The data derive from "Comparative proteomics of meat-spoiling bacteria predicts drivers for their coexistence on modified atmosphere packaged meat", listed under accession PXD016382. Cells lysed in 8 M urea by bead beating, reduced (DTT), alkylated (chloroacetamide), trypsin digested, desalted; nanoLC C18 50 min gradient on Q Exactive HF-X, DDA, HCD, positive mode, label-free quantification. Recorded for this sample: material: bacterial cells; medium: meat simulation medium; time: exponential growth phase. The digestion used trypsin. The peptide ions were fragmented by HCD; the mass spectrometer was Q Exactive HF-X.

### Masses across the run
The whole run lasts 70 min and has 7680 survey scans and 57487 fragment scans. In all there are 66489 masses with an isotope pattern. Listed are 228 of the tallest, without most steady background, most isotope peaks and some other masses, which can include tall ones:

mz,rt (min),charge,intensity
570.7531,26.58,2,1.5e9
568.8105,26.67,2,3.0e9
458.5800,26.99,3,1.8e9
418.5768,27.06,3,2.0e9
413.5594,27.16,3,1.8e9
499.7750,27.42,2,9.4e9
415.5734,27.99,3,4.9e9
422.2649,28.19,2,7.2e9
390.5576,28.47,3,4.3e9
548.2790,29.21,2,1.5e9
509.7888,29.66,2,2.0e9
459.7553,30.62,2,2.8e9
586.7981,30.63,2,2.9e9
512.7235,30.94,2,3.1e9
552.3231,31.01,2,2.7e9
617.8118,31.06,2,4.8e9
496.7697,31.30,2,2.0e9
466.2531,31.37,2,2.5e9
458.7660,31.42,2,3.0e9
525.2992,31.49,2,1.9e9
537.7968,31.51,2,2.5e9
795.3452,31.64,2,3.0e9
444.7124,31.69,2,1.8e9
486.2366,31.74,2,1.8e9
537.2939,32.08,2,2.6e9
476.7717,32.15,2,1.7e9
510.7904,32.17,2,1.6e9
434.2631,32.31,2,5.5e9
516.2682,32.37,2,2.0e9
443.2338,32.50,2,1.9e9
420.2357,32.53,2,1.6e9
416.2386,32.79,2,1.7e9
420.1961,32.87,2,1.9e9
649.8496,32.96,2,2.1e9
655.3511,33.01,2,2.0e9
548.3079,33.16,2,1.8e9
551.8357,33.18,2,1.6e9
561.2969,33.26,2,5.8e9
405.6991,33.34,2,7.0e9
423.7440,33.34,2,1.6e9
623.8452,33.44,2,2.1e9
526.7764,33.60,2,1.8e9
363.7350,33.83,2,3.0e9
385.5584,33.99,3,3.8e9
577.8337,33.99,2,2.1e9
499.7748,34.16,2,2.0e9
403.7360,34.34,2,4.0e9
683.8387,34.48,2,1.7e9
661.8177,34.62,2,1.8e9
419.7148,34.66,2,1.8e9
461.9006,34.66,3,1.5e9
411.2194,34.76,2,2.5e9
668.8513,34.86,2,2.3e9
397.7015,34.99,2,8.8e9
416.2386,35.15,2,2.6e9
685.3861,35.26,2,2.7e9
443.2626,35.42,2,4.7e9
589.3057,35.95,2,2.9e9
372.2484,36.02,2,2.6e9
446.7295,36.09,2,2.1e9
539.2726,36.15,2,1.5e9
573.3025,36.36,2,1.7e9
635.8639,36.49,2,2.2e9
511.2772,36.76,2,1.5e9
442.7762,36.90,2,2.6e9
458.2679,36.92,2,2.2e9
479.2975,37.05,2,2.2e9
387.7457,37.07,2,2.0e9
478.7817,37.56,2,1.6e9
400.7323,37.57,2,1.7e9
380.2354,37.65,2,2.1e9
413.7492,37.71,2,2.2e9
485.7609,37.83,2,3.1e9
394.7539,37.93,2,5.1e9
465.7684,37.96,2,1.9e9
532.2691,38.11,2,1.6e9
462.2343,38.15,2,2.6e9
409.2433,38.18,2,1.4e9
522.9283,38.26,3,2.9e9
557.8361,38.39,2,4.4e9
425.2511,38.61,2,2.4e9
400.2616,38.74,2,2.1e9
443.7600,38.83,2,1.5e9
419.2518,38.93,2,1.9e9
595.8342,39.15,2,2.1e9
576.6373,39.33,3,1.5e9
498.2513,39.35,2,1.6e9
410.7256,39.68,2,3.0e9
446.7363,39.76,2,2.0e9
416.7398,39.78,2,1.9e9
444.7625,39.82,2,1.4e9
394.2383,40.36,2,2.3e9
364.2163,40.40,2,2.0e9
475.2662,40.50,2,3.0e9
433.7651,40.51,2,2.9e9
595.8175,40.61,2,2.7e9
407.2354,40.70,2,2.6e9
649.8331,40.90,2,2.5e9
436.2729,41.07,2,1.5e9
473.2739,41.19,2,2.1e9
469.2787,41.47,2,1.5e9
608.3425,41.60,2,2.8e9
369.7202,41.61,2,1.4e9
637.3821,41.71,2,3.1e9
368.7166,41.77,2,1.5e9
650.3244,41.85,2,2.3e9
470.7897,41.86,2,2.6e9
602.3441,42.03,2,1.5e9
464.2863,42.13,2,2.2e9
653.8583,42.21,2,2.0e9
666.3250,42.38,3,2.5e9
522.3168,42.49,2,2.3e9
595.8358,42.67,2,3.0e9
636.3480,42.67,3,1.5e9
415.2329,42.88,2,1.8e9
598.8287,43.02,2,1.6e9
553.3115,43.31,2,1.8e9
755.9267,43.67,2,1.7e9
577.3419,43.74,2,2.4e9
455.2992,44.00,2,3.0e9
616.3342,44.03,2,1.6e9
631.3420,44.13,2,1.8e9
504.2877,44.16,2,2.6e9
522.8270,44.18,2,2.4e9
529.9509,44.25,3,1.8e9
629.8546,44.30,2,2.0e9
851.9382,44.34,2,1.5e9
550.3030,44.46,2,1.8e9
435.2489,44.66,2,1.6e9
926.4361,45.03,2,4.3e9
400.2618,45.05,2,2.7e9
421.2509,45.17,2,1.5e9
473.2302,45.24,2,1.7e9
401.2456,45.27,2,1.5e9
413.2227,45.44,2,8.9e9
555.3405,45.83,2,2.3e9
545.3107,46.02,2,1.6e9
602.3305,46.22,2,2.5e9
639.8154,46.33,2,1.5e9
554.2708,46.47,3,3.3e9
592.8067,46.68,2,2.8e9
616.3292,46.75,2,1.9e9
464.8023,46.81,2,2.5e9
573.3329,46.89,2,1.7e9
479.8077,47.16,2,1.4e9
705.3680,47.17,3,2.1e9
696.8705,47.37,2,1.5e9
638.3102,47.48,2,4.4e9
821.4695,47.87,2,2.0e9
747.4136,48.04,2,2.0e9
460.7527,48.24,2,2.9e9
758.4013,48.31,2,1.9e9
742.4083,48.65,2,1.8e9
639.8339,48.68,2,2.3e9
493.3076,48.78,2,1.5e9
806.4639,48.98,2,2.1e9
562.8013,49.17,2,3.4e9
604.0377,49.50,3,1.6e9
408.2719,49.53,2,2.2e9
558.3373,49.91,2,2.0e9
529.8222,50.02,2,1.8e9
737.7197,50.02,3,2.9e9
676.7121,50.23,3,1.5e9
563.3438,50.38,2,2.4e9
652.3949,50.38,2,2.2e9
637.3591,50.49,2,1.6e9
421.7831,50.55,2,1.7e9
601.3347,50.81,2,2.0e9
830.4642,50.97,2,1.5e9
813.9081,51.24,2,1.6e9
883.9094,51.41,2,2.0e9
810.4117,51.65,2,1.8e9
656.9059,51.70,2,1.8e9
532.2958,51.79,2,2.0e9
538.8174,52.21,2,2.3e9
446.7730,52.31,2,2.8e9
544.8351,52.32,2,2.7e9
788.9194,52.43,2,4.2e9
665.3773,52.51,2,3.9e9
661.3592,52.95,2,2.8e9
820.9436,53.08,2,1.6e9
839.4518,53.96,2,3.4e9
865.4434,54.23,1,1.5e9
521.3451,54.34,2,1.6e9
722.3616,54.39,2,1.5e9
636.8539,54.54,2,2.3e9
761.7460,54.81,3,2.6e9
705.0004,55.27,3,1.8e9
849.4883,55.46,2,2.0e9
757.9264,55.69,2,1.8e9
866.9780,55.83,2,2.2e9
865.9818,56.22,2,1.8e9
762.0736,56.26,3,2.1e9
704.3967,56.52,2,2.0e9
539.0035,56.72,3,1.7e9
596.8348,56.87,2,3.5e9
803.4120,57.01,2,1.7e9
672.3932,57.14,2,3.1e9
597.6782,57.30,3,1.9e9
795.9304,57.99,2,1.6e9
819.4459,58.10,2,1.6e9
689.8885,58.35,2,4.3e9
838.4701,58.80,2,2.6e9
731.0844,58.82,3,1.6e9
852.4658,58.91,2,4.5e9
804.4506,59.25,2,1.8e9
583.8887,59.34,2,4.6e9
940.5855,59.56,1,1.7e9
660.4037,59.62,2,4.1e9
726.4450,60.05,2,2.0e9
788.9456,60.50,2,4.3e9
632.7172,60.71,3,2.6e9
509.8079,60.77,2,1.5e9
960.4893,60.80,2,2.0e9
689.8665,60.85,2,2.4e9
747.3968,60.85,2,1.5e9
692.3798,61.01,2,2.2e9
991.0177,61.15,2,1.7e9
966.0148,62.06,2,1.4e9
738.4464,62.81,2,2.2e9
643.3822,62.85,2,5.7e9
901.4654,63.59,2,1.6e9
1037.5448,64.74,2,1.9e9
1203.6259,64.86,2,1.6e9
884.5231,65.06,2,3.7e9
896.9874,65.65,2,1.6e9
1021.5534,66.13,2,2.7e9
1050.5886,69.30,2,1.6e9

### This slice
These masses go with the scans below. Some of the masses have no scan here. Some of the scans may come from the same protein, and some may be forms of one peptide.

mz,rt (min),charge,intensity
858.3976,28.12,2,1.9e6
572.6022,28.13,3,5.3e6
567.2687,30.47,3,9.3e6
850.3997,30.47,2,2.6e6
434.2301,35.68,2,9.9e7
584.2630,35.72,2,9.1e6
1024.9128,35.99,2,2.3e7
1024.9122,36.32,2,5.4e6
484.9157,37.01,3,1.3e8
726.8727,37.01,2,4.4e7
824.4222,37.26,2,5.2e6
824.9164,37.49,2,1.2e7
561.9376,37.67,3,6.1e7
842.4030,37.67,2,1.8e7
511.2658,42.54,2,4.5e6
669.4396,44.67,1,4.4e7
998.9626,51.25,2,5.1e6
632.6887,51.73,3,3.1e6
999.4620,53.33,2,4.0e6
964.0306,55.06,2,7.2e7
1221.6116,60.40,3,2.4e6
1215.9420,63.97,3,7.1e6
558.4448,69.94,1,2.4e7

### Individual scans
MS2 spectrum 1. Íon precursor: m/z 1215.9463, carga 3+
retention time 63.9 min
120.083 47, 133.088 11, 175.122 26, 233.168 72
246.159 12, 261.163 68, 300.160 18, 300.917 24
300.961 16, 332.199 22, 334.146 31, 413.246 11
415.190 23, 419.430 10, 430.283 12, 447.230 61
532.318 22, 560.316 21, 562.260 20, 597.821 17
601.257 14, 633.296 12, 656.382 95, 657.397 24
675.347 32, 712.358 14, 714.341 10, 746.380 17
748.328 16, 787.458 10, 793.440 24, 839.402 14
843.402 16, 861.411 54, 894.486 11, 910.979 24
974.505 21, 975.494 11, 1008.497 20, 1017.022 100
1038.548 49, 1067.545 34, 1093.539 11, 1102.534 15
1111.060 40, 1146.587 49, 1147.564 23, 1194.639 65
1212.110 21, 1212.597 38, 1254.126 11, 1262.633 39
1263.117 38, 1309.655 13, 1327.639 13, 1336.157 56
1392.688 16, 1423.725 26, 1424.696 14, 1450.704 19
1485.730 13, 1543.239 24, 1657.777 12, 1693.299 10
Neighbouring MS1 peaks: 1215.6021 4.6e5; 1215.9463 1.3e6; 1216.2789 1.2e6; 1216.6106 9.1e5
Assigned peaks: 175.122 = y1 +R, 246.159 = y2 +A, 430.283 = y4 +AL, 656.382 = y6 +PE, 793.440 = y7 +H, 894.486 = y8 +T, 1038.548 = y10 +GS, 1194.639 = y12 +GV, 597.821 = y12 2+, 1309.655 = y13 +D, 1423.725 = y14 +N, 712.358 = y14 2+, 910.979 = y18 2+, 1017.022 = y20 2+ +PD, 1067.545 = y21 2+ +T, 1111.060 = y22 2+ +S, 1146.587 = y23 2+ +A, 1212.110 = y24 2+ +M, 1262.633 = y25 2+ +T, 1336.157 = y26 2+ +F, 1392.688 = y27 2+ +I, 1485.730 = y29 2+ +AD, 1543.239 = y30 2+ +D, 261.163 = b2 +LF, 332.199 = b3 +A, 447.230 = b4 +D, 560.316 = b5 +L, 675.347 = b6 +D, 746.380 = b7 +A, 861.411 = b8 +D, 974.505 = b9 +I, 1424.696 = b13, 1008.497 = y20-NH3 2+, 1102.534 = y22-NH3 2+, 1254.126 = y25-NH3 2+, 1327.639 = y26-NH3 2+, 843.402 = b8-H2O, 233.168 = a2, 532.318 = a5, 300.160 = int. ADL, 334.146 = int. FAD, 415.190 = int. ADLD, 120.083 = imm(F)
Sequences that fit:
  LFADLDADIFTMASTPDGLNINDGVGSTHPEALAR selected as M+1 [99%]
Source protein: Phosphoglucosamine mutase (glmM, A0A1D2JTH2)

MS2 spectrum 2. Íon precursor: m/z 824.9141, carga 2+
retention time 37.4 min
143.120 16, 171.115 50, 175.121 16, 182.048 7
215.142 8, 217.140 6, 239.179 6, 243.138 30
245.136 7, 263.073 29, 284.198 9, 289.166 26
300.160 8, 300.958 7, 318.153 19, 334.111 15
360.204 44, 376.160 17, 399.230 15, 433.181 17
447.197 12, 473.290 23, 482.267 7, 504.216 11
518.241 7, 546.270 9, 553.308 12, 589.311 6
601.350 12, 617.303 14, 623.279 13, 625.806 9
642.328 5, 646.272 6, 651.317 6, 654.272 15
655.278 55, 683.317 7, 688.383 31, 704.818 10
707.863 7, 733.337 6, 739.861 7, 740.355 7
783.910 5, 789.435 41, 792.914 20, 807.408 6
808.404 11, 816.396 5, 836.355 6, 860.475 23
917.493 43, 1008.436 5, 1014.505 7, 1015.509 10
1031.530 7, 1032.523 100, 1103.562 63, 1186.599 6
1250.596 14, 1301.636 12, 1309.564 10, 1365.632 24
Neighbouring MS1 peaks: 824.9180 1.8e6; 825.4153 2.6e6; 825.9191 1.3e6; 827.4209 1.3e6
Assigned peaks: 175.121 = y1 +R, 289.166 = y2 +N, 360.204 = y3 +A, 473.290 = y4 +L, 601.350 = y5 +Q, 688.383 = y6 +S, 789.435 = y7 +T, 860.475 = y8 +A, 917.493 = y9 +G, 1032.523 = y10 +N[+0.9840], 1103.562 = y11 +A, 1250.596 = y12 +M[+15.9949], 625.806 = y12 2+, 1365.632 = y13 +D, 683.317 = y13 2+, 739.861 = y14 2+ +I, 171.115 = b2 +VA, 284.198 = b3 +I, 399.230 = b4 +D, 546.270 = b5 +M[+15.9949], 617.303 = b6 +A, 1014.505 = y10-H2O, 1186.599 = y12-CH4SO, 1301.636 = y13-CH4SO, 651.317 = y13-CH4SO 2+, 707.863 = y14-CH4SO 2+, 482.267 = b5-CH4SO, 553.308 = b6-CH4SO, 143.120 = a2, 589.311 = a6, 792.914 = precursor-CH4SO 2+, 816.396 = precursor-NH3 2+, 263.073 = int. DM[+15.9949], 300.160 = int. AID, 334.111 = int. DM[+15.9949]A, 376.160 = int. IDM[+15.9949], 447.197 = int. AIDM[+15.9949]
Sequences that fit:
  VAIDM[+15.9949]AN[+0.9840]GATSQLANR [99%]
Source protein: Phosphoglucosamine mutase (glmM, A0A1D2JTH2)

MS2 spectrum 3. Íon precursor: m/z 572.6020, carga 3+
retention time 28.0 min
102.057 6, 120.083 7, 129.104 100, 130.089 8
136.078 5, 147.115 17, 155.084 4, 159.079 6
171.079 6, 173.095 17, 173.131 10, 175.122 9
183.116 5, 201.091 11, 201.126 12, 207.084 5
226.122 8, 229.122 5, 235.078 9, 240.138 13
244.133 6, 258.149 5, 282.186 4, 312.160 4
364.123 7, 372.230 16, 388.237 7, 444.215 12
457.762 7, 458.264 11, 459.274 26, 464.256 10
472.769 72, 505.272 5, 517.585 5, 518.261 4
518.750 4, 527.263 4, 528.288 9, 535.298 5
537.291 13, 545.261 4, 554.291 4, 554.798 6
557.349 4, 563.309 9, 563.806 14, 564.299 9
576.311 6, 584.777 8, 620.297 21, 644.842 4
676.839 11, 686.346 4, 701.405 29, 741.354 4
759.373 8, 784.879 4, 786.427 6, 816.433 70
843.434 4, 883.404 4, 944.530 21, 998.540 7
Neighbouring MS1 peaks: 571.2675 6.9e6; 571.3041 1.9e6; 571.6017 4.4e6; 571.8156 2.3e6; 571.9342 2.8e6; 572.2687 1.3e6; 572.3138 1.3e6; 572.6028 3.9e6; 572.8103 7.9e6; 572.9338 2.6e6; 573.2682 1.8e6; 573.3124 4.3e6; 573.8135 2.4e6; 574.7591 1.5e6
Assigned peaks: 147.115 = y1 +K, 372.230 = y3 +PQ, 535.298 = y4 +Y, 527.263 = y8 2+, 584.777 = y9 2+ +D, 620.297 = y10 2+ +A, 676.839 = y11 2+ +L, 784.879 = y13 2+ +SE, 235.078 = b2 +M[+15.9949]S, 364.123 = b3 +E, 129.104 = y1-H2O, 130.089 = y1-NH3, 258.149 = y2-NH3, 518.750 = y8-NH3 2+, 644.842 = y11-CH4SO 2+, 171.079 = b2-CH4SO, 207.084 = a2, 102.057 = imm(E), 136.078 = imm(Y)
Sequences that fit:
  M[+15.9949]SELADQM[+15.9949]DKYPQK [99%]
Source protein: Phosphoglucosamine mutase (glmM, A0A1D2JTH2)

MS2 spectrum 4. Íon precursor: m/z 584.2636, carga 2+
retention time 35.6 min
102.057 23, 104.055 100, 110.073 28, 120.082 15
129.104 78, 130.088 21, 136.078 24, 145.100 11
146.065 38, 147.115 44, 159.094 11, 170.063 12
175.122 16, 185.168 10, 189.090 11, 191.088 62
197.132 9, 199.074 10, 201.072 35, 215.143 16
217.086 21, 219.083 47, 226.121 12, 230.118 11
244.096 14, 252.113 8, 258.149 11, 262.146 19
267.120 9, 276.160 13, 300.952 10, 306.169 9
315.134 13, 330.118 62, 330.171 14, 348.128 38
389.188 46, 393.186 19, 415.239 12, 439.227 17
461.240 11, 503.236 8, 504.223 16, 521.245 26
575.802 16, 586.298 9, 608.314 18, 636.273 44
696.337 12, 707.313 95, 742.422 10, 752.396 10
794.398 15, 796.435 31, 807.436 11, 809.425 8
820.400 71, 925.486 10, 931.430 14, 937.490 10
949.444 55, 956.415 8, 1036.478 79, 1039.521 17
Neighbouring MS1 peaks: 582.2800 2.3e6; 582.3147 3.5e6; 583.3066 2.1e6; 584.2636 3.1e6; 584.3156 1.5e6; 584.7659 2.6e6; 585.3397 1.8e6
Assigned peaks: 147.115 = y1 +K, 262.146 = y2 +D, 393.186 = y3 +M, 521.245 = y4 +Q, 636.273 = y5 +D, 707.313 = y6 +A, 820.400 = y7 +L, 949.444 = y8 +E, 1036.478 = y9 +S, 219.083 = b2 +MS, 348.128 = b3 +E, 129.104 = y1-H2O, 130.088 = y1-NH3, 503.236 = y4-H2O, 504.223 = y4-NH3, 931.430 = y8-H2O, 201.072 = b2-H2O, 330.118 = b3-H2O, 191.088 = a2, 189.090 = int. SE-CO, 199.074 = int. SE-H2O, 217.086 = int. SE, 244.096 = int. DQ, 315.134 = int. ADQ, 330.171 = int. SEL, 102.057 = imm(E), 104.055 = imm(M)
Sequences that fit:
  MSELADQMDK [99%]
Source protein: Phosphoglucosamine mutase (glmM, A0A1D2JTH2)

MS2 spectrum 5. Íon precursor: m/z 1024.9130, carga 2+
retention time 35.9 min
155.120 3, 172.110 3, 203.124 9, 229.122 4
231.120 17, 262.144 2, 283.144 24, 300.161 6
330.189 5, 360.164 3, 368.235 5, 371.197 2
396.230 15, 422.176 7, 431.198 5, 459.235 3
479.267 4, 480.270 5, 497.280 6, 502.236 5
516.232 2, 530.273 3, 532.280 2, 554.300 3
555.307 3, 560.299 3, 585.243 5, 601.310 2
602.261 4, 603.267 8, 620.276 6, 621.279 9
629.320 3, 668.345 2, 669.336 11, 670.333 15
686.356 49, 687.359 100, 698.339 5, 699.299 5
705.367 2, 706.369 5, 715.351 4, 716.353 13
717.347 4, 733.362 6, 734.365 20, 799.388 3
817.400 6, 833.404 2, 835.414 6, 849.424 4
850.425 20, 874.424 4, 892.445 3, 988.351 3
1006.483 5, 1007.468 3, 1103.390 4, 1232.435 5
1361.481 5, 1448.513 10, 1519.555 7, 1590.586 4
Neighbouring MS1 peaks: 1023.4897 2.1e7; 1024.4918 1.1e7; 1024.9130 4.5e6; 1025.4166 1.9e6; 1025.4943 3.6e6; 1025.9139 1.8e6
Assigned peaks: 262.144 = y2 +DK, 422.176 = y3 +C[+57.0215], 585.243 = y4 +Y, 1103.390 = y8, 1232.435 = y9 +E, 1361.481 = y10 +E, 1448.513 = y11 +S, 1519.555 = y12 +A, 1590.586 = y13 +A, 231.120 = b2 +VM, 330.189 = b3 +V, 459.235 = b4 +E, 530.273 = b5 +A, 601.310 = b6 +A, 670.333 = b7-H2O, 203.124 = a2, 300.161 = int. VEA, 360.164 = int. MVE, 371.197 = int. VEAA
Sequences that fit:
  VMVEAASEEDC[+57.0215]ENYC[+57.0215]DK [99%]
Source protein: Phosphoglucosamine mutase (glmM, A0A1D2JTH2)

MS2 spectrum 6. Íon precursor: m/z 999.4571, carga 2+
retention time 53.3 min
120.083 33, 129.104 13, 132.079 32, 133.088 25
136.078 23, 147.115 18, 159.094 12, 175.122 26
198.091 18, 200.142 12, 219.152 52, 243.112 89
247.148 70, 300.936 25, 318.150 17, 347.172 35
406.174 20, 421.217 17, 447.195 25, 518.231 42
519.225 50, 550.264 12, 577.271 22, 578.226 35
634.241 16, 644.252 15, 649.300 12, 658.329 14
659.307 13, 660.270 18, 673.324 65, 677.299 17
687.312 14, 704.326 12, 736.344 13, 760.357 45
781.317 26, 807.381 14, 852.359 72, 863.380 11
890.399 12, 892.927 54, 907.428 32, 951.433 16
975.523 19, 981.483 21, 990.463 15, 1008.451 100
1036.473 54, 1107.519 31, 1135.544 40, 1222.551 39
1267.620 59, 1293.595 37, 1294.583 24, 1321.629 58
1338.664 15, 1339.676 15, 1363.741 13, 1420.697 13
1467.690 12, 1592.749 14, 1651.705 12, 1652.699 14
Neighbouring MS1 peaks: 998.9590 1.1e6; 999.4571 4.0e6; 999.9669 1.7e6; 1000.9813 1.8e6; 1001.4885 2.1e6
Assigned peaks: 175.122 = y1 +R, 347.172 = y3 +GD, 519.225 = y5 +GD, 781.317 = y7 +FD, 852.359 = y8 +A, 951.433 = y9 +V, 1008.451 = y10 +G, 1107.519 = y11 +V, 1222.551 = y12 +D, 1293.595 = y13 +A, 1651.705 = y16 +DNE, 247.148 = b2 +FV, 704.326 = b6, 890.399 = b8 +AD, 687.312 = b6-NH3, 219.152 = a2, 120.083 = imm(F), 1652.699 = y16 isotope
Sequences that fit:
  FVVDNEADVGVAFDGDGDR selected as M+1 [80%]
  FVVDN[+0.9840]EADVGVAFDGDGDR [10%]
Source protein: Phosphoglucosamine mutase (glmM, A0A1D2JTH2)

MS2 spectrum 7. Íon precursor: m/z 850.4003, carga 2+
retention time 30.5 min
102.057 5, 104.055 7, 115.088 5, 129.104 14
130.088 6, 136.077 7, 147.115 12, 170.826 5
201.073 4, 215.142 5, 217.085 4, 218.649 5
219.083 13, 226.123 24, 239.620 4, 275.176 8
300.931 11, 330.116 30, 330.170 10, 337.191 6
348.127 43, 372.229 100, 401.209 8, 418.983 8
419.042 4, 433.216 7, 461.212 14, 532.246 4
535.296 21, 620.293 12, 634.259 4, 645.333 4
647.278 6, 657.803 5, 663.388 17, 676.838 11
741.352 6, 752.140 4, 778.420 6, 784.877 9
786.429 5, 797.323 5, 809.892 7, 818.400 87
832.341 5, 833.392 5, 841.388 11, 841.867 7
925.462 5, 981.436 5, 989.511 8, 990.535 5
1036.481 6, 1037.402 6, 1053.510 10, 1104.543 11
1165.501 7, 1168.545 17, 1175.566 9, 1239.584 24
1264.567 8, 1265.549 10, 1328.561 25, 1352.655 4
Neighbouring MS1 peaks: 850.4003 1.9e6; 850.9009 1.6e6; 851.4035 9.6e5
Against scan 3, this peptide measures about 16.00 Da lighter. Recurring here: scan 3's y1, y3, y4, y10 2+, y11 2+ and y13 2+. Moved by the same mass: that scan's b2 to 219.083, b3 to 348.127.
Assigned peaks: 147.115 = y1 +K, 275.176 = y2 +Q, 372.229 = y3 +P, 535.296 = y4 +Y, 663.388 = y5 +K, 778.420 = y6 +D, 925.462 = y7 +M[+15.9949], 1053.510 = y8 +Q, 1168.545 = y9 +D, 1239.584 = y10 +A, 620.293 = y10 2+, 1352.655 = y11 +L, 676.838 = y11 2+, 741.352 = y12 2+ +E, 784.877 = y13 2+ +S, 219.083 = b2 +MS, 348.127 = b3 +E, 461.212 = b4 +L, 532.246 = b5 +A, 647.278 = b6 +D, 1037.402 = b9 +QM[+15.9949]D, 1165.501 = b10 +K, 1328.561 = b11 +Y, 129.104 = y1-H2O, 130.088 = y1-NH3, 989.511 = y8-CH4SO, 1036.481 = y8-NH3, 1104.543 = y9-CH4SO, 201.073 = b2-H2O, 330.116 = b3-H2O, 1264.567 = b11-CH4SO, 433.216 = a4, 818.400 = precursor-CH4SO 2+, 841.388 = precursor-H2O 2+, 217.085 = int. SE, 226.123 = int. PQ, 330.170 = int. SEL, 401.209 = int. SELA, 102.057 = imm(E), 104.055 = imm(M), 136.077 = imm(Y)
Sequences that fit:
  MSELADQM[+15.9949]DKYPQK [99%]
Source protein: Phosphoglucosamine mutase (glmM, A0A1D2JTH2)

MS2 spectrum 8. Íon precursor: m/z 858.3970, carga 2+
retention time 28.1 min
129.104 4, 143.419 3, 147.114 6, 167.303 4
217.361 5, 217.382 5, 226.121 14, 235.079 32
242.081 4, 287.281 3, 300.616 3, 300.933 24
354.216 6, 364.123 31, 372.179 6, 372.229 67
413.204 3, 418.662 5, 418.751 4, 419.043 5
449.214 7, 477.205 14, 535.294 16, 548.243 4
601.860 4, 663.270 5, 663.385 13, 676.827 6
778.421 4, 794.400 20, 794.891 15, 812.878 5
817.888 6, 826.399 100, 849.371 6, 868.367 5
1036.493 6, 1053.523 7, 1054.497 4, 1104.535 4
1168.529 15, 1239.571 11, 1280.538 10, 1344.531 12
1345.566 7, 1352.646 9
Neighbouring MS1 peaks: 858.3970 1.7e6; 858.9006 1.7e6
Same neutral mass as scan 3, in a different charge state and at about the same time. Recurring here: scan 3's b2, b3, y1, y3, y4 and y11 2+.
Assigned peaks: 147.114 = y1 +K, 372.229 = y3 +PQ, 535.294 = y4 +Y, 663.385 = y5 +K, 778.421 = y6 +D, 1053.523 = y8 +QM[+15.9949], 1168.529 = y9 +D, 1239.571 = y10 +A, 1352.646 = y11 +L, 676.827 = y11 2+, 235.079 = b2 +M[+15.9949]S, 364.123 = b3 +E, 477.205 = b4 +L, 548.243 = b5 +A, 663.270 = b6 +D, 1344.531 = b11, 129.104 = y1-H2O, 354.216 = y3-H2O, 1036.493 = y8-NH3, 1104.535 = y9-CH4SO, 413.204 = b4-CH4SO, 849.371 = precursor-H2O 2+, 226.121 = int. PQ
Sequences that fit:
  M[+15.9949]SELADQM[+15.9949]DKYPQK [99%]
Source protein: Phosphoglucosamine mutase (glmM, A0A1D2JTH2)

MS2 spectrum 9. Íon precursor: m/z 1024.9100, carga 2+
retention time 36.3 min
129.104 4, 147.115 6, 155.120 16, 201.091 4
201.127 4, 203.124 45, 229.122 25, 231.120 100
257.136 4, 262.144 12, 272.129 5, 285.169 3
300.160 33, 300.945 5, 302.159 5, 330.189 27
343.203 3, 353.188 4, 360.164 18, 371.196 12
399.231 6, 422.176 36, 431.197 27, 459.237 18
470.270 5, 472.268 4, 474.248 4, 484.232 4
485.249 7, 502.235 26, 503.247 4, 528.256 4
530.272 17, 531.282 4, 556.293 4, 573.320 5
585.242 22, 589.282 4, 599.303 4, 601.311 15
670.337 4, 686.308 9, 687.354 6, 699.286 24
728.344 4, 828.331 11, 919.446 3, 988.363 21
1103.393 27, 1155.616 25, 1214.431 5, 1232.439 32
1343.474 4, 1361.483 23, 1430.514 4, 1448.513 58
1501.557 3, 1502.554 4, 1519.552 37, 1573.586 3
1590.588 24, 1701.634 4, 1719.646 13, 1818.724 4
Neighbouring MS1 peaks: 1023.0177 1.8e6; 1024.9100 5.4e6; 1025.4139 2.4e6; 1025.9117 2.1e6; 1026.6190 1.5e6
Same precursor as scan 5 and at about the same time. Recurring here: that scan's y3, y4, y8, y9, y10, y11, y12 and y13.
Assigned peaks: 147.115 = y1 +K, 262.144 = y2 +D, 422.176 = y3 +C[+57.0215], 585.242 = y4 +Y, 699.286 = y5 +N, 828.331 = y6 +E, 988.363 = y7 +C[+57.0215], 1103.393 = y8 +D, 1232.439 = y9 +E, 1361.483 = y10 +E, 1448.513 = y11 +S, 1519.552 = y12 +A, 1590.588 = y13 +A, 1719.646 = y14 +E, 231.120 = b2 +VM, 330.189 = b3 +V, 459.237 = b4 +E, 530.272 = b5 +A, 601.311 = b6 +A, 129.104 = y1-H2O, 1214.431 = y9-H2O, 1343.474 = y10-H2O, 1430.514 = y11-H2O, 1701.634 = y14-H2O, 670.337 = b7-H2O, 203.124 = a2, 201.091 = int. EA, 201.127 = int. VE-CO, 229.122 = int. VE, 272.129 = int. EAA, 300.160 = int. VEA, 360.164 = int. MVE, 371.196 = int. VEAA
Sequences that fit:
  VMVEAASEEDC[+57.0215]ENYC[+57.0215]DK [99%]
Source protein: Phosphoglucosamine mutase (glmM, A0A1D2JTH2)

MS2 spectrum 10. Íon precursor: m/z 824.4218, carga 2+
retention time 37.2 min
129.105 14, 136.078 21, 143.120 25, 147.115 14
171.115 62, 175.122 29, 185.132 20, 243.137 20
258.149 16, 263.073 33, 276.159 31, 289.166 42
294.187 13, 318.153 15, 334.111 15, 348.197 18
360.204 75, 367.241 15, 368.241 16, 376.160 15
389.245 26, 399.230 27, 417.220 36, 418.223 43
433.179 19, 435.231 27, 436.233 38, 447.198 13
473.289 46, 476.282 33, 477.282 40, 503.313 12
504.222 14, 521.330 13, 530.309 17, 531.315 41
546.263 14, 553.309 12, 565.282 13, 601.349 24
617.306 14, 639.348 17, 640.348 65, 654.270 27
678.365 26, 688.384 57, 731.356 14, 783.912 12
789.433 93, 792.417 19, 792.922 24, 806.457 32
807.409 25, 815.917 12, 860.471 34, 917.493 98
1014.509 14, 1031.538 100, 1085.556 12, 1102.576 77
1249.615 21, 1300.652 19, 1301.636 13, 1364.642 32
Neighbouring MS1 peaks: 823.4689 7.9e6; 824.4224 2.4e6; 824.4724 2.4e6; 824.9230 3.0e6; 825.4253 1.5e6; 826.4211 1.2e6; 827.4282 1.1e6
Relative to scan 2, this peptide measures about 0.98 Da lighter. The peaks in common include that scan's y2, y3, y4, y5, y6, y7, y8 and y9. Shifted by that mass: scan 2's y10 to 1031.538, y11 to 1102.576, y12 to 1249.615, y13 to 1364.642.
Assigned peaks: 175.122 = y1 +R, 289.166 = y2 +N, 360.204 = y3 +A, 473.289 = y4 +L, 601.349 = y5 +Q, 688.384 = y6 +S, 789.433 = y7 +T, 860.471 = y8 +A, 917.493 = y9 +G, 1031.538 = y10 +N, 1102.576 = y11 +A, 1249.615 = y12 +M[+15.9949], 1364.642 = y13 +D, 171.115 = b2 +VA, 399.230 = b4 +ID, 546.263 = b5 +M[+15.9949], 617.306 = b6 +A, 731.356 = b7 +N, 1014.509 = y10-NH3, 1085.556 = y11-NH3, 1300.652 = y13-CH4SO, 553.309 = b6-CH4SO, 143.120 = a2, 792.417 = precursor-CH4SO 2+, 185.132 = int. AI, 263.073 = int. DM[+15.9949], 334.111 = int. DM[+15.9949]A, 376.160 = int. IDM[+15.9949], 447.198 = int. AIDM[+15.9949], 792.922 = precursor-CH4SO 2+ isotope
Sequences that fit:
  VAIDM[+15.9949]ANGATSQLANR [99%]
Source protein: Phosphoglucosamine mutase (glmM, A0A1D2JTH2)

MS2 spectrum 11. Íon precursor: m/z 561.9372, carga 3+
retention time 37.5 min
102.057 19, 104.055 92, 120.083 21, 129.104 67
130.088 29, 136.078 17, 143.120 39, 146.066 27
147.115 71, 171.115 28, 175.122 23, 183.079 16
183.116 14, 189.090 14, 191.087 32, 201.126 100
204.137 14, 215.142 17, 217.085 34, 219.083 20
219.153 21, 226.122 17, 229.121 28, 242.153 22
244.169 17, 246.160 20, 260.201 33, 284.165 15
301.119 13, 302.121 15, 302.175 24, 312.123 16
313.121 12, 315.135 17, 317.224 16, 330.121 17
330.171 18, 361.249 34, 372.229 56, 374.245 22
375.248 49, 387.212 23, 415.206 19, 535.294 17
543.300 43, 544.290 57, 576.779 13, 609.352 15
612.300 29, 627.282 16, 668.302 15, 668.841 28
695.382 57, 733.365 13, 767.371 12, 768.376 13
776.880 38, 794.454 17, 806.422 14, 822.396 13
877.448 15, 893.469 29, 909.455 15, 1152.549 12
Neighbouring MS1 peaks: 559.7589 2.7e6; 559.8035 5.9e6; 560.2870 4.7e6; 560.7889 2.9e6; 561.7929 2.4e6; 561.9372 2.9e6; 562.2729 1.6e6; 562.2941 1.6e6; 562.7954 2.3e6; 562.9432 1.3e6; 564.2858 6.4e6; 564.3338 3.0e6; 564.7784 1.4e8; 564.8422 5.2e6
Relative to scan 7, this peptide measures about 16.00 Da lighter. The peaks in common include that scan's b2, y1, y3 and y4. Moved by the same mass, divided by the ion's charge: scan 7's y7 to 909.455, y9 to 1152.549, y10 2+ to 612.300, y11 2+ to 668.841, y12 2+ to 733.365.
Assigned peaks: 147.115 = y1 +K, 372.229 = y3 +PQ, 535.294 = y4 +Y, 909.455 = y7 +MDK, 1152.549 = y9 +DQ, 576.779 = y9 2+, 612.300 = y10 2+ +A, 668.841 = y11 2+ +L, 733.365 = y12 2+ +E, 776.880 = y13 2+ +S, 219.083 = b2 +MS, 129.104 = y1-H2O, 130.088 = y1-NH3, 330.121 = b3-H2O, 191.087 = a2, 315.135 = int. ADQ, 330.171 = int. SEL, 102.057 = imm(E), 104.055 = imm(M), 136.078 = imm(Y)
Sequences that fit:
  MSELADQMDKYPQK [99%]
Source protein: Phosphoglucosamine mutase (glmM, A0A1D2JTH2)

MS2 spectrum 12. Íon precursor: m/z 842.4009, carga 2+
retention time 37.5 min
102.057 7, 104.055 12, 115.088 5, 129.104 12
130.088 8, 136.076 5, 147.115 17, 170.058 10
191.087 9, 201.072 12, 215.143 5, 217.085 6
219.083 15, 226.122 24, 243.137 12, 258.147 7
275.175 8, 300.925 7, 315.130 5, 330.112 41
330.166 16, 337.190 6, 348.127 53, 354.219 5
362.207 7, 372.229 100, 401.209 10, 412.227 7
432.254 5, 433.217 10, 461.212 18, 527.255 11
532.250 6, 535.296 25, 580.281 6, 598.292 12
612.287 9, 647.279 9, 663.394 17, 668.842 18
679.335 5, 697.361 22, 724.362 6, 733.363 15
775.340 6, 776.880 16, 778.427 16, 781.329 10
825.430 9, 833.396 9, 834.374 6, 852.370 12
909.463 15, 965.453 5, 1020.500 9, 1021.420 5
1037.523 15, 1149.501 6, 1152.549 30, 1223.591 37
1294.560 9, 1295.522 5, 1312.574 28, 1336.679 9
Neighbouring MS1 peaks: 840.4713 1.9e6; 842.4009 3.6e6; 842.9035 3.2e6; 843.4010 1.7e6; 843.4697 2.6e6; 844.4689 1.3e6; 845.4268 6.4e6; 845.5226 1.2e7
Same neutral mass as scan 11, in a different charge state and at about the same time. Recurring here: scan 11's y1, y3, y4, y7, y9, y11 2+, y12 2+ and y13 2+.
Assigned peaks: 147.115 = y1 +K, 275.175 = y2 +Q, 372.229 = y3 +P, 535.296 = y4 +Y, 663.394 = y5 +K, 778.427 = y6 +D, 909.463 = y7 +M, 1037.523 = y8 +Q, 1152.549 = y9 +D, 1223.591 = y10 +A, 1336.679 = y11 +L, 668.842 = y11 2+, 733.363 = y12 2+ +E, 776.880 = y13 2+ +S, 219.083 = b2 +MS, 348.127 = b3 +E, 461.212 = b4 +L, 532.250 = b5 +A, 647.279 = b6 +D, 775.340 = b7 +Q, 1021.420 = b9 +MD, 1149.501 = b10 +K, 1312.574 = b11 +Y, 129.104 = y1-H2O, 130.088 = y1-NH3, 258.147 = y2-NH3, 354.219 = y3-H2O, 1020.500 = y8-NH3, 724.362 = y12-H2O 2+, 201.072 = b2-H2O, 1294.560 = b11-H2O, 191.087 = a2, 433.217 = a4, 833.396 = precursor-H2O 2+, 215.143 = int. EL-CO, 217.085 = int. SE, 226.122 = int. PQ, 243.137 = int. EL, 401.209 = int. SELA, 102.057 = imm(E), 104.055 = imm(M), 136.076 = imm(Y)
Sequences that fit:
  MSELADQMDKYPQK [99%]
Source protein: Phosphoglucosamine mutase (glmM, A0A1D2JTH2)

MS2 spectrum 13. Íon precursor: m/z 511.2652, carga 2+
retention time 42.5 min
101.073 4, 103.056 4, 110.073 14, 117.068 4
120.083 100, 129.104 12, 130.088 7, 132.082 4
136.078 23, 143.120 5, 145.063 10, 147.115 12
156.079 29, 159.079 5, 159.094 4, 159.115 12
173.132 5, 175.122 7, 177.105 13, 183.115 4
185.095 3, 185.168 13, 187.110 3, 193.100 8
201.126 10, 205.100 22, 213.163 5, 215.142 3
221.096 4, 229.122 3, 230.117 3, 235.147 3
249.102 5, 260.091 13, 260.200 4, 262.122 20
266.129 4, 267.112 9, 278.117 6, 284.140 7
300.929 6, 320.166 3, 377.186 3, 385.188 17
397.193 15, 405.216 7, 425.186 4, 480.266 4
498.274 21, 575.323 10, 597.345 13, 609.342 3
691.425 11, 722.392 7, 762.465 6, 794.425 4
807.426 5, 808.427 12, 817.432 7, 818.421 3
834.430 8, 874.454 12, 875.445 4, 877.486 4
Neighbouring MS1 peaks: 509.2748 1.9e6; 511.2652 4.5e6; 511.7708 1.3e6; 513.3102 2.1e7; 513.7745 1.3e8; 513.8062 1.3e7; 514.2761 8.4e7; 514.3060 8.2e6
Assigned peaks: 156.079 = y1 +H, 284.140 = y2 +Q, 385.188 = y3 +T, 498.274 = y4 +L, 597.345 = y5 +V, 817.432 = y7 +GY, 874.454 = y8 +G, 205.100 = b2 +FG, 262.122 = b3 +G, 425.186 = b4 +Y, 266.129 = y2-H2O, 267.112 = y2-NH3, 480.266 = y4-H2O, 177.105 = a2, 397.193 = a4, 185.168 = int. VL-CO, 193.100 = int. GY-CO, 213.163 = int. VL, 215.142 = int. LT, 221.096 = int. GY, 230.117 = int. TQ, 278.117 = int. GGY, 320.166 = int. GYV, 377.186 = int. GGYV, 101.073 = imm(Q), 110.073 = imm(H), 120.083 = imm(F), 136.078 = imm(Y)
Sequences that fit:
  FGGYVLTQH [99%]
Source protein: Phosphoglucosamine mutase (glmM, A0A1D2JTH2)

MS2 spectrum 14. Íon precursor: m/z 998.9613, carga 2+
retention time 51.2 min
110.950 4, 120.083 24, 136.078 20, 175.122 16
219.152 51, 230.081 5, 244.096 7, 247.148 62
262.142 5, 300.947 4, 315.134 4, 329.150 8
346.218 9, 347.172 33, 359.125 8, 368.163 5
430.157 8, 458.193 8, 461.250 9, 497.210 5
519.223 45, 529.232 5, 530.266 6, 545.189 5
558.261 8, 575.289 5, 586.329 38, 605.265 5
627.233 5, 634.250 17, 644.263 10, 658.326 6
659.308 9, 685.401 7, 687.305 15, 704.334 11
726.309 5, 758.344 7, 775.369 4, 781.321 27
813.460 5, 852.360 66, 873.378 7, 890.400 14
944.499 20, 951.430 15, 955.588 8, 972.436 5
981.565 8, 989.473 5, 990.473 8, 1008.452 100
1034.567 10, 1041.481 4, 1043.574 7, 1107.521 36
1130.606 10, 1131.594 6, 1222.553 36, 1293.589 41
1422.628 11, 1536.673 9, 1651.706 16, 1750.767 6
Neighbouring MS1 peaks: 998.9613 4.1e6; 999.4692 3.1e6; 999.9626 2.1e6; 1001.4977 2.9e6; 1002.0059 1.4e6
Assigned peaks: 175.122 = y1 +R, 347.172 = y3 +GD, 519.223 = y5 +GD, 634.250 = y6 +D, 781.321 = y7 +F, 852.360 = y8 +A, 951.430 = y9 +V, 1008.452 = y10 +G, 1107.521 = y11 +V, 1222.553 = y12 +D, 1293.589 = y13 +A, 1422.628 = y14 +E, 1536.673 = y15 +N, 1651.706 = y16 +D, 1750.767 = y17 +V, 247.148 = b2 +FV, 346.218 = b3 +V, 461.250 = b4 +D, 575.289 = b5 +N, 704.334 = b6 +E, 775.369 = b7 +A, 890.400 = b8 +D, 989.473 = b9 +V, 558.261 = b5-NH3, 687.305 = b6-NH3, 758.344 = b7-NH3, 873.378 = b8-NH3, 972.436 = b9-NH3, 219.152 = a2, 230.081 = int. DN, 244.096 = int. NE, 315.134 = int. NEA, 329.150 = int. VDN, 359.125 = int. DNE, 458.193 = int. VDNE, 120.083 = imm(F)
Sequences that fit:
  FVVDNEADVGVAFDGDGDR [99%]
Source protein: Phosphoglucosamine mutase (glmM, A0A1D2JTH2)

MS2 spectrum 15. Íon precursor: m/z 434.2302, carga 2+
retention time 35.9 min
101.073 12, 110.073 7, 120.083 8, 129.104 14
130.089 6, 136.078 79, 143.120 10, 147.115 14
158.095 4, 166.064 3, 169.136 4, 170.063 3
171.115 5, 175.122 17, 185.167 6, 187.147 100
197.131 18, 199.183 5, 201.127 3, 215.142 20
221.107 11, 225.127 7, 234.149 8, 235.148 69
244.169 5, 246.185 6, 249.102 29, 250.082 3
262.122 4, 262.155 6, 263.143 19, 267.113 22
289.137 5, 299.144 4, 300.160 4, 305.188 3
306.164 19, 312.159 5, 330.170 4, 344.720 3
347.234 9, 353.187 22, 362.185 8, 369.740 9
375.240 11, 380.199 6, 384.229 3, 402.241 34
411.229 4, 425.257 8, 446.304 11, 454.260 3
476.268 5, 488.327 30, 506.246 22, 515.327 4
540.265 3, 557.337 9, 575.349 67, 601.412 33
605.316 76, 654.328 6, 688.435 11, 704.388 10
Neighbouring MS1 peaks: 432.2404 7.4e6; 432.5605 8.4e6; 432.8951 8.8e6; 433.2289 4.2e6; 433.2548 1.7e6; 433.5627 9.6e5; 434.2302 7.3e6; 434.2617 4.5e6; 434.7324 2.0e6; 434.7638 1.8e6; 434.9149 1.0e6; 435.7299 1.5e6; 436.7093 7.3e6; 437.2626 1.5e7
Assigned peaks: 175.122 = y1 +R, 306.164 = y2 +M, 506.246 = y4 +AE, 605.316 = y5 +V, 704.388 = y6 +V, 263.143 = b2 +YV, 158.095 = y1-NH3, 289.137 = y2-NH3, 235.148 = a2, 300.160 = int. VAE, 136.078 = imm(Y)
Sequences that fit:
  YVVAEMR [95%]
Source protein: Phosphoglucosamine mutase (glmM, A0A1D2JTH2)

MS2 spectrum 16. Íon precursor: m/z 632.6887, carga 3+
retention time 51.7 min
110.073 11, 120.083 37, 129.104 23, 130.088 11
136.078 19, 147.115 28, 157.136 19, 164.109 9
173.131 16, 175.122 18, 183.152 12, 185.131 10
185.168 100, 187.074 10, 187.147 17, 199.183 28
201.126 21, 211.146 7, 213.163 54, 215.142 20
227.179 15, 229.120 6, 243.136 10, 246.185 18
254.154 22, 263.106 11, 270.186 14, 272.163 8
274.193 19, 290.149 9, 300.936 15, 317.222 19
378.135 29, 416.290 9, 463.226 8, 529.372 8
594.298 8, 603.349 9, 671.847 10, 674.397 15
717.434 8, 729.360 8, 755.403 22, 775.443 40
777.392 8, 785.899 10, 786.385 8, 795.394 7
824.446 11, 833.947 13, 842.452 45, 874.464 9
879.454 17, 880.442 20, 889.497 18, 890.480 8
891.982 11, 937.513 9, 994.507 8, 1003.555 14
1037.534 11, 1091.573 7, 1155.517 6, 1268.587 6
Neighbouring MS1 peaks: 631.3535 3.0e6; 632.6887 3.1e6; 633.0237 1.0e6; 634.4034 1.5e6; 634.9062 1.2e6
Assigned peaks: 147.115 = y1 +K, 246.185 = y2 +V, 317.222 = y3 +A, 416.290 = y4 +V, 529.372 = y5 +L, 717.434 = y7 +GM, 889.497 = y9 +GD, 1091.573 = y11 +TT, 671.847 = y13 2+ +HN, 729.360 = y14 2+ +D, 785.899 = y15 2+ +L, 842.452 = y16 2+ +L, 891.982 = y17 2+ +V, 213.163 = b2 +IV, 129.104 = y1-H2O, 130.088 = y1-NH3, 594.298 = y12-H2O 2+, 777.392 = y15-NH3 2+, 833.947 = y16-NH3 2+, 185.168 = a2, 270.186 = int. VAV, 110.073 = imm(H)
Sequences that fit:
  IVLLDHNTTGDGMLVAVK [99%]
Source protein: Phosphoglucosamine mutase (glmM, A0A1D2JTH2)

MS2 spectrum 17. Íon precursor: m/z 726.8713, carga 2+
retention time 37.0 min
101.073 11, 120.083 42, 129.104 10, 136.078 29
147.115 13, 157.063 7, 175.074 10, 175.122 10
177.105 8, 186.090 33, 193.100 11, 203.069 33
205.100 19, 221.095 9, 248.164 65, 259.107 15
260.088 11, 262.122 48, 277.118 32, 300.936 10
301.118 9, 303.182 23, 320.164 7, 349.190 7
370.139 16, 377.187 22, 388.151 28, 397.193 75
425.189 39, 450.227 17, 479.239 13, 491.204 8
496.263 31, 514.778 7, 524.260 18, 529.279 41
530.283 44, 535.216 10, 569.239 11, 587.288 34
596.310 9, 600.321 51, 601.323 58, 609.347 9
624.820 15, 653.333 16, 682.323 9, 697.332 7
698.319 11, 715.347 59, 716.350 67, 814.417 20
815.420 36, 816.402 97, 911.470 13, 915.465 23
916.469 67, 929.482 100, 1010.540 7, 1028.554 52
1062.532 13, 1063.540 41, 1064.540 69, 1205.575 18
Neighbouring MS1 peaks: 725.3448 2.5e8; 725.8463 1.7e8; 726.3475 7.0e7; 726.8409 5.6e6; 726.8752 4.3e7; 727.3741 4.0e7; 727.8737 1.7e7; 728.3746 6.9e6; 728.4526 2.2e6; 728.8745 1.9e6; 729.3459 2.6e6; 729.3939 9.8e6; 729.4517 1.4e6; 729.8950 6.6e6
Compared with scan 13, the neutral mass is about 431.21 Da heavier. Shared peaks include that scan's b2, b3 and b4. Shifted by that mass: that scan's y1 to 587.288 (y5 here), y2 to 715.347 (y6 here), y3 to 816.402 (y7 here), y4 to 929.482 (y8 here), y5 to 1028.554 (y9 here).
Assigned peaks: 147.115 = y1 +K, 248.164 = y2 +T, 450.227 = y4 +SD, 587.288 = y5 +H, 715.347 = y6 +Q, 816.402 = y7 +T, 929.482 = y8 +L, 1028.554 = y9 +V, 514.778 = y9 2+, 596.310 = y10 2+ +Y, 624.820 = y11 2+ +G, 653.333 = y12 2+ +G, 205.100 = b2 +FG, 262.122 = b3 +G, 425.189 = b4 +Y, 524.260 = b5 +V, 1205.575 = b11, 129.104 = y1-H2O, 697.332 = y6-H2O, 698.319 = y6-NH3, 911.470 = y8-H2O, 1010.540 = y9-H2O, 177.105 = a2, 397.193 = a4, 496.263 = a5, 320.164 = int. GYV, 377.187 = int. GGYV, 101.073 = imm(Q), 120.083 = imm(F), 136.078 = imm(Y)
Sequences that fit:
  FGGYVLTQHSDTK [99%]
Source protein: Phosphoglucosamine mutase (glmM, A0A1D2JTH2)
Looks chimeric with: SDGQFTVDAPEQR [z=2] - 175.122 = y1, 203.069 = b2, 303.182 = y2, 388.151 = b4, 529.279 = y4, 600.321 = y5, 814.417 = y7, 915.465 = y8, 1062.532 = y9

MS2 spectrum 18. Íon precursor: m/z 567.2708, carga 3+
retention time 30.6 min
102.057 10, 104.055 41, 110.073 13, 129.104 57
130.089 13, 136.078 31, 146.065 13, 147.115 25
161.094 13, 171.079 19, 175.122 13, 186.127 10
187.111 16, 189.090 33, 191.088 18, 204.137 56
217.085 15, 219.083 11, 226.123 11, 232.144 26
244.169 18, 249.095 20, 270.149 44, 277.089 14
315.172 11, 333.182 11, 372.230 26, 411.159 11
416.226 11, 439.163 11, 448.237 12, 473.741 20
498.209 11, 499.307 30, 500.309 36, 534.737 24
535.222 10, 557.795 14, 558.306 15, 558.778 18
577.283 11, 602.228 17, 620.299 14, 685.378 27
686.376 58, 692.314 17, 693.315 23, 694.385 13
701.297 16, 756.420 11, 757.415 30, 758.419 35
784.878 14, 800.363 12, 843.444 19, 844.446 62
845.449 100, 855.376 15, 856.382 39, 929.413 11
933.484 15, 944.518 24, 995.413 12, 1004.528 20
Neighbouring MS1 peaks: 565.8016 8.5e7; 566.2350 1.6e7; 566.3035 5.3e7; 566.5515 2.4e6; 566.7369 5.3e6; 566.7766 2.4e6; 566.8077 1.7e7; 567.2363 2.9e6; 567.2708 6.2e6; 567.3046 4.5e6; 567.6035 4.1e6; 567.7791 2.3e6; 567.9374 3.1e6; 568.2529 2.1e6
Same neutral mass as scan 7, in a different charge state and at about the same time. Recurring here: scan 7's b2, y1, y3, y10 2+ and y13 2+.
Assigned peaks: 147.115 = y1 +K, 372.230 = y3 +PQ, 620.299 = y10 2+, 784.878 = y13 2+ +SEL, 219.083 = b2 +MS, 129.104 = y1-H2O, 130.089 = y1-NH3, 191.088 = a2, 102.057 = imm(E), 104.055 = imm(M), 136.078 = imm(Y)
Sequences that fit:
  MSELADQM[+15.9949]DKYPQK [90%]
Source protein: Phosphoglucosamine mutase (glmM, A0A1D2JTH2)

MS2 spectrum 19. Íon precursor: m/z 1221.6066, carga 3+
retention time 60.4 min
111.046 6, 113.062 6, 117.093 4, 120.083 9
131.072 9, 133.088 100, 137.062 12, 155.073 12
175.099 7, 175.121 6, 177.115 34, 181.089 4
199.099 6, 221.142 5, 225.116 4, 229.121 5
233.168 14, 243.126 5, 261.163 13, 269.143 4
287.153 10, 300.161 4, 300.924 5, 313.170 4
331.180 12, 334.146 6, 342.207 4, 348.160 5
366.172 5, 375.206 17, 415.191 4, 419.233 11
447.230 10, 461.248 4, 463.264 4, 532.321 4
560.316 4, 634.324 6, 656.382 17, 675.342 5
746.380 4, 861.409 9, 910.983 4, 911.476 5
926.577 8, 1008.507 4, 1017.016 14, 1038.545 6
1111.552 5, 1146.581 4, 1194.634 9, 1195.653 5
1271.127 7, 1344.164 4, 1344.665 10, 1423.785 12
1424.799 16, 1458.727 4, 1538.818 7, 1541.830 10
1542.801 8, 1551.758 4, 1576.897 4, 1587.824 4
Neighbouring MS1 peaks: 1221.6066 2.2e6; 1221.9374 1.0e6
Assigned peaks: 175.121 = y1 +R, 656.382 = y6, 1038.545 = y10, 1194.634 = y12 +GV, 910.983 = y18 2+, 1017.016 = y20 2+ +PD, 1146.581 = y23 2+ +AST, 1344.164 = y26 2+ +FTM[+15.9949], 261.163 = b2 +LF, 447.230 = b4 +AD, 560.316 = b5 +L, 675.342 = b6 +D, 746.380 = b7 +A, 861.409 = b8 +D, 1551.758 = b30 2+, 1008.507 = y20-NH3 2+, 233.168 = a2, 419.233 = a4, 532.321 = a5, 300.161 = int. ADL, 334.146 = int. FAD, 415.191 = int. ADLD, 120.083 = imm(F), 1344.665 = y26 2+ isotope
Sequences that fit:
  LFADLDADIFTM[+15.9949]ASTPDGLNINDGVGSTHPEALAR selected as M+2 [80%]
  LFADLDADIFTM[+15.9949]ASTPDGLN[+0.9840]INDGVGSTHPEALAR selected as M+1 [5%]
Source protein: Phosphoglucosamine mutase (glmM, A0A1D2JTH2)

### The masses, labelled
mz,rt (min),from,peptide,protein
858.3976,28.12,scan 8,M[+15.9949]SELADQM[+15.9949]DKYPQK,glmM
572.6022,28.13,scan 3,M[+15.9949]SELADQM[+15.9949]DKYPQK,glmM
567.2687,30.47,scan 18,MSELADQM[+15.9949]DKYPQK,glmM
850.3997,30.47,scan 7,MSELADQM[+15.9949]DKYPQK,glmM
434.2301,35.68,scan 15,YVVAEMR,glmM
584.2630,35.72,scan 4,MSELADQMDK,glmM
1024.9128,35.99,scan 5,VMVEAASEEDC[+57.0215]ENYC[+57.0215]DK,glmM
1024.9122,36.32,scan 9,VMVEAASEEDC[+57.0215]ENYC[+57.0215]DK,glmM
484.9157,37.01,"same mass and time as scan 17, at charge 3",FGGYVLTQHSDTK,glmM
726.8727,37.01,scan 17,FGGYVLTQHSDTK,glmM
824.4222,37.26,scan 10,VAIDM[+15.9949]ANGATSQLANR,glmM
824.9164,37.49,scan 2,VAIDM[+15.9949]AN[+0.9840]GATSQLANR,glmM
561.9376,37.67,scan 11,MSELADQMDKYPQK,glmM
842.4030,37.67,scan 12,MSELADQMDKYPQK,glmM
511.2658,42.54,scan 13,FGGYVLTQH,glmM
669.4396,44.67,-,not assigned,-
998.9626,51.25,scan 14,FVVDNEADVGVAFDGDGDR,glmM
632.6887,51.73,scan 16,IVLLDHNTTGDGMLVAVK,glmM
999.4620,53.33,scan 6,FVVDNEADVGVAFDGDGDR selected as M+1 (uncertain),glmM
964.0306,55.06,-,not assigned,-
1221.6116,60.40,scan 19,LFADLDADIFTM[+15.9949]ASTPDGLNINDGVGSTHPEALAR selected as M+2 (uncertain),glmM
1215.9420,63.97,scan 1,LFADLDADIFTMASTPDGLNINDGVGSTHPEALAR selected as M+1,glmM
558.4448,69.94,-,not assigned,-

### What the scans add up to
- Scans 1, 2, 3, 4, 5, 6, 7, 8, 9, 10, 11, 12, 13, 14, 15, 16, 17, 18 and 19: 10 peptides of Phosphoglucosamine mutase (glmM, A0A1D2JTH2). These scans cover residues 29-41, 178-247, 312-318, 332-349, 361-374 and 422-438 of its 449 residues.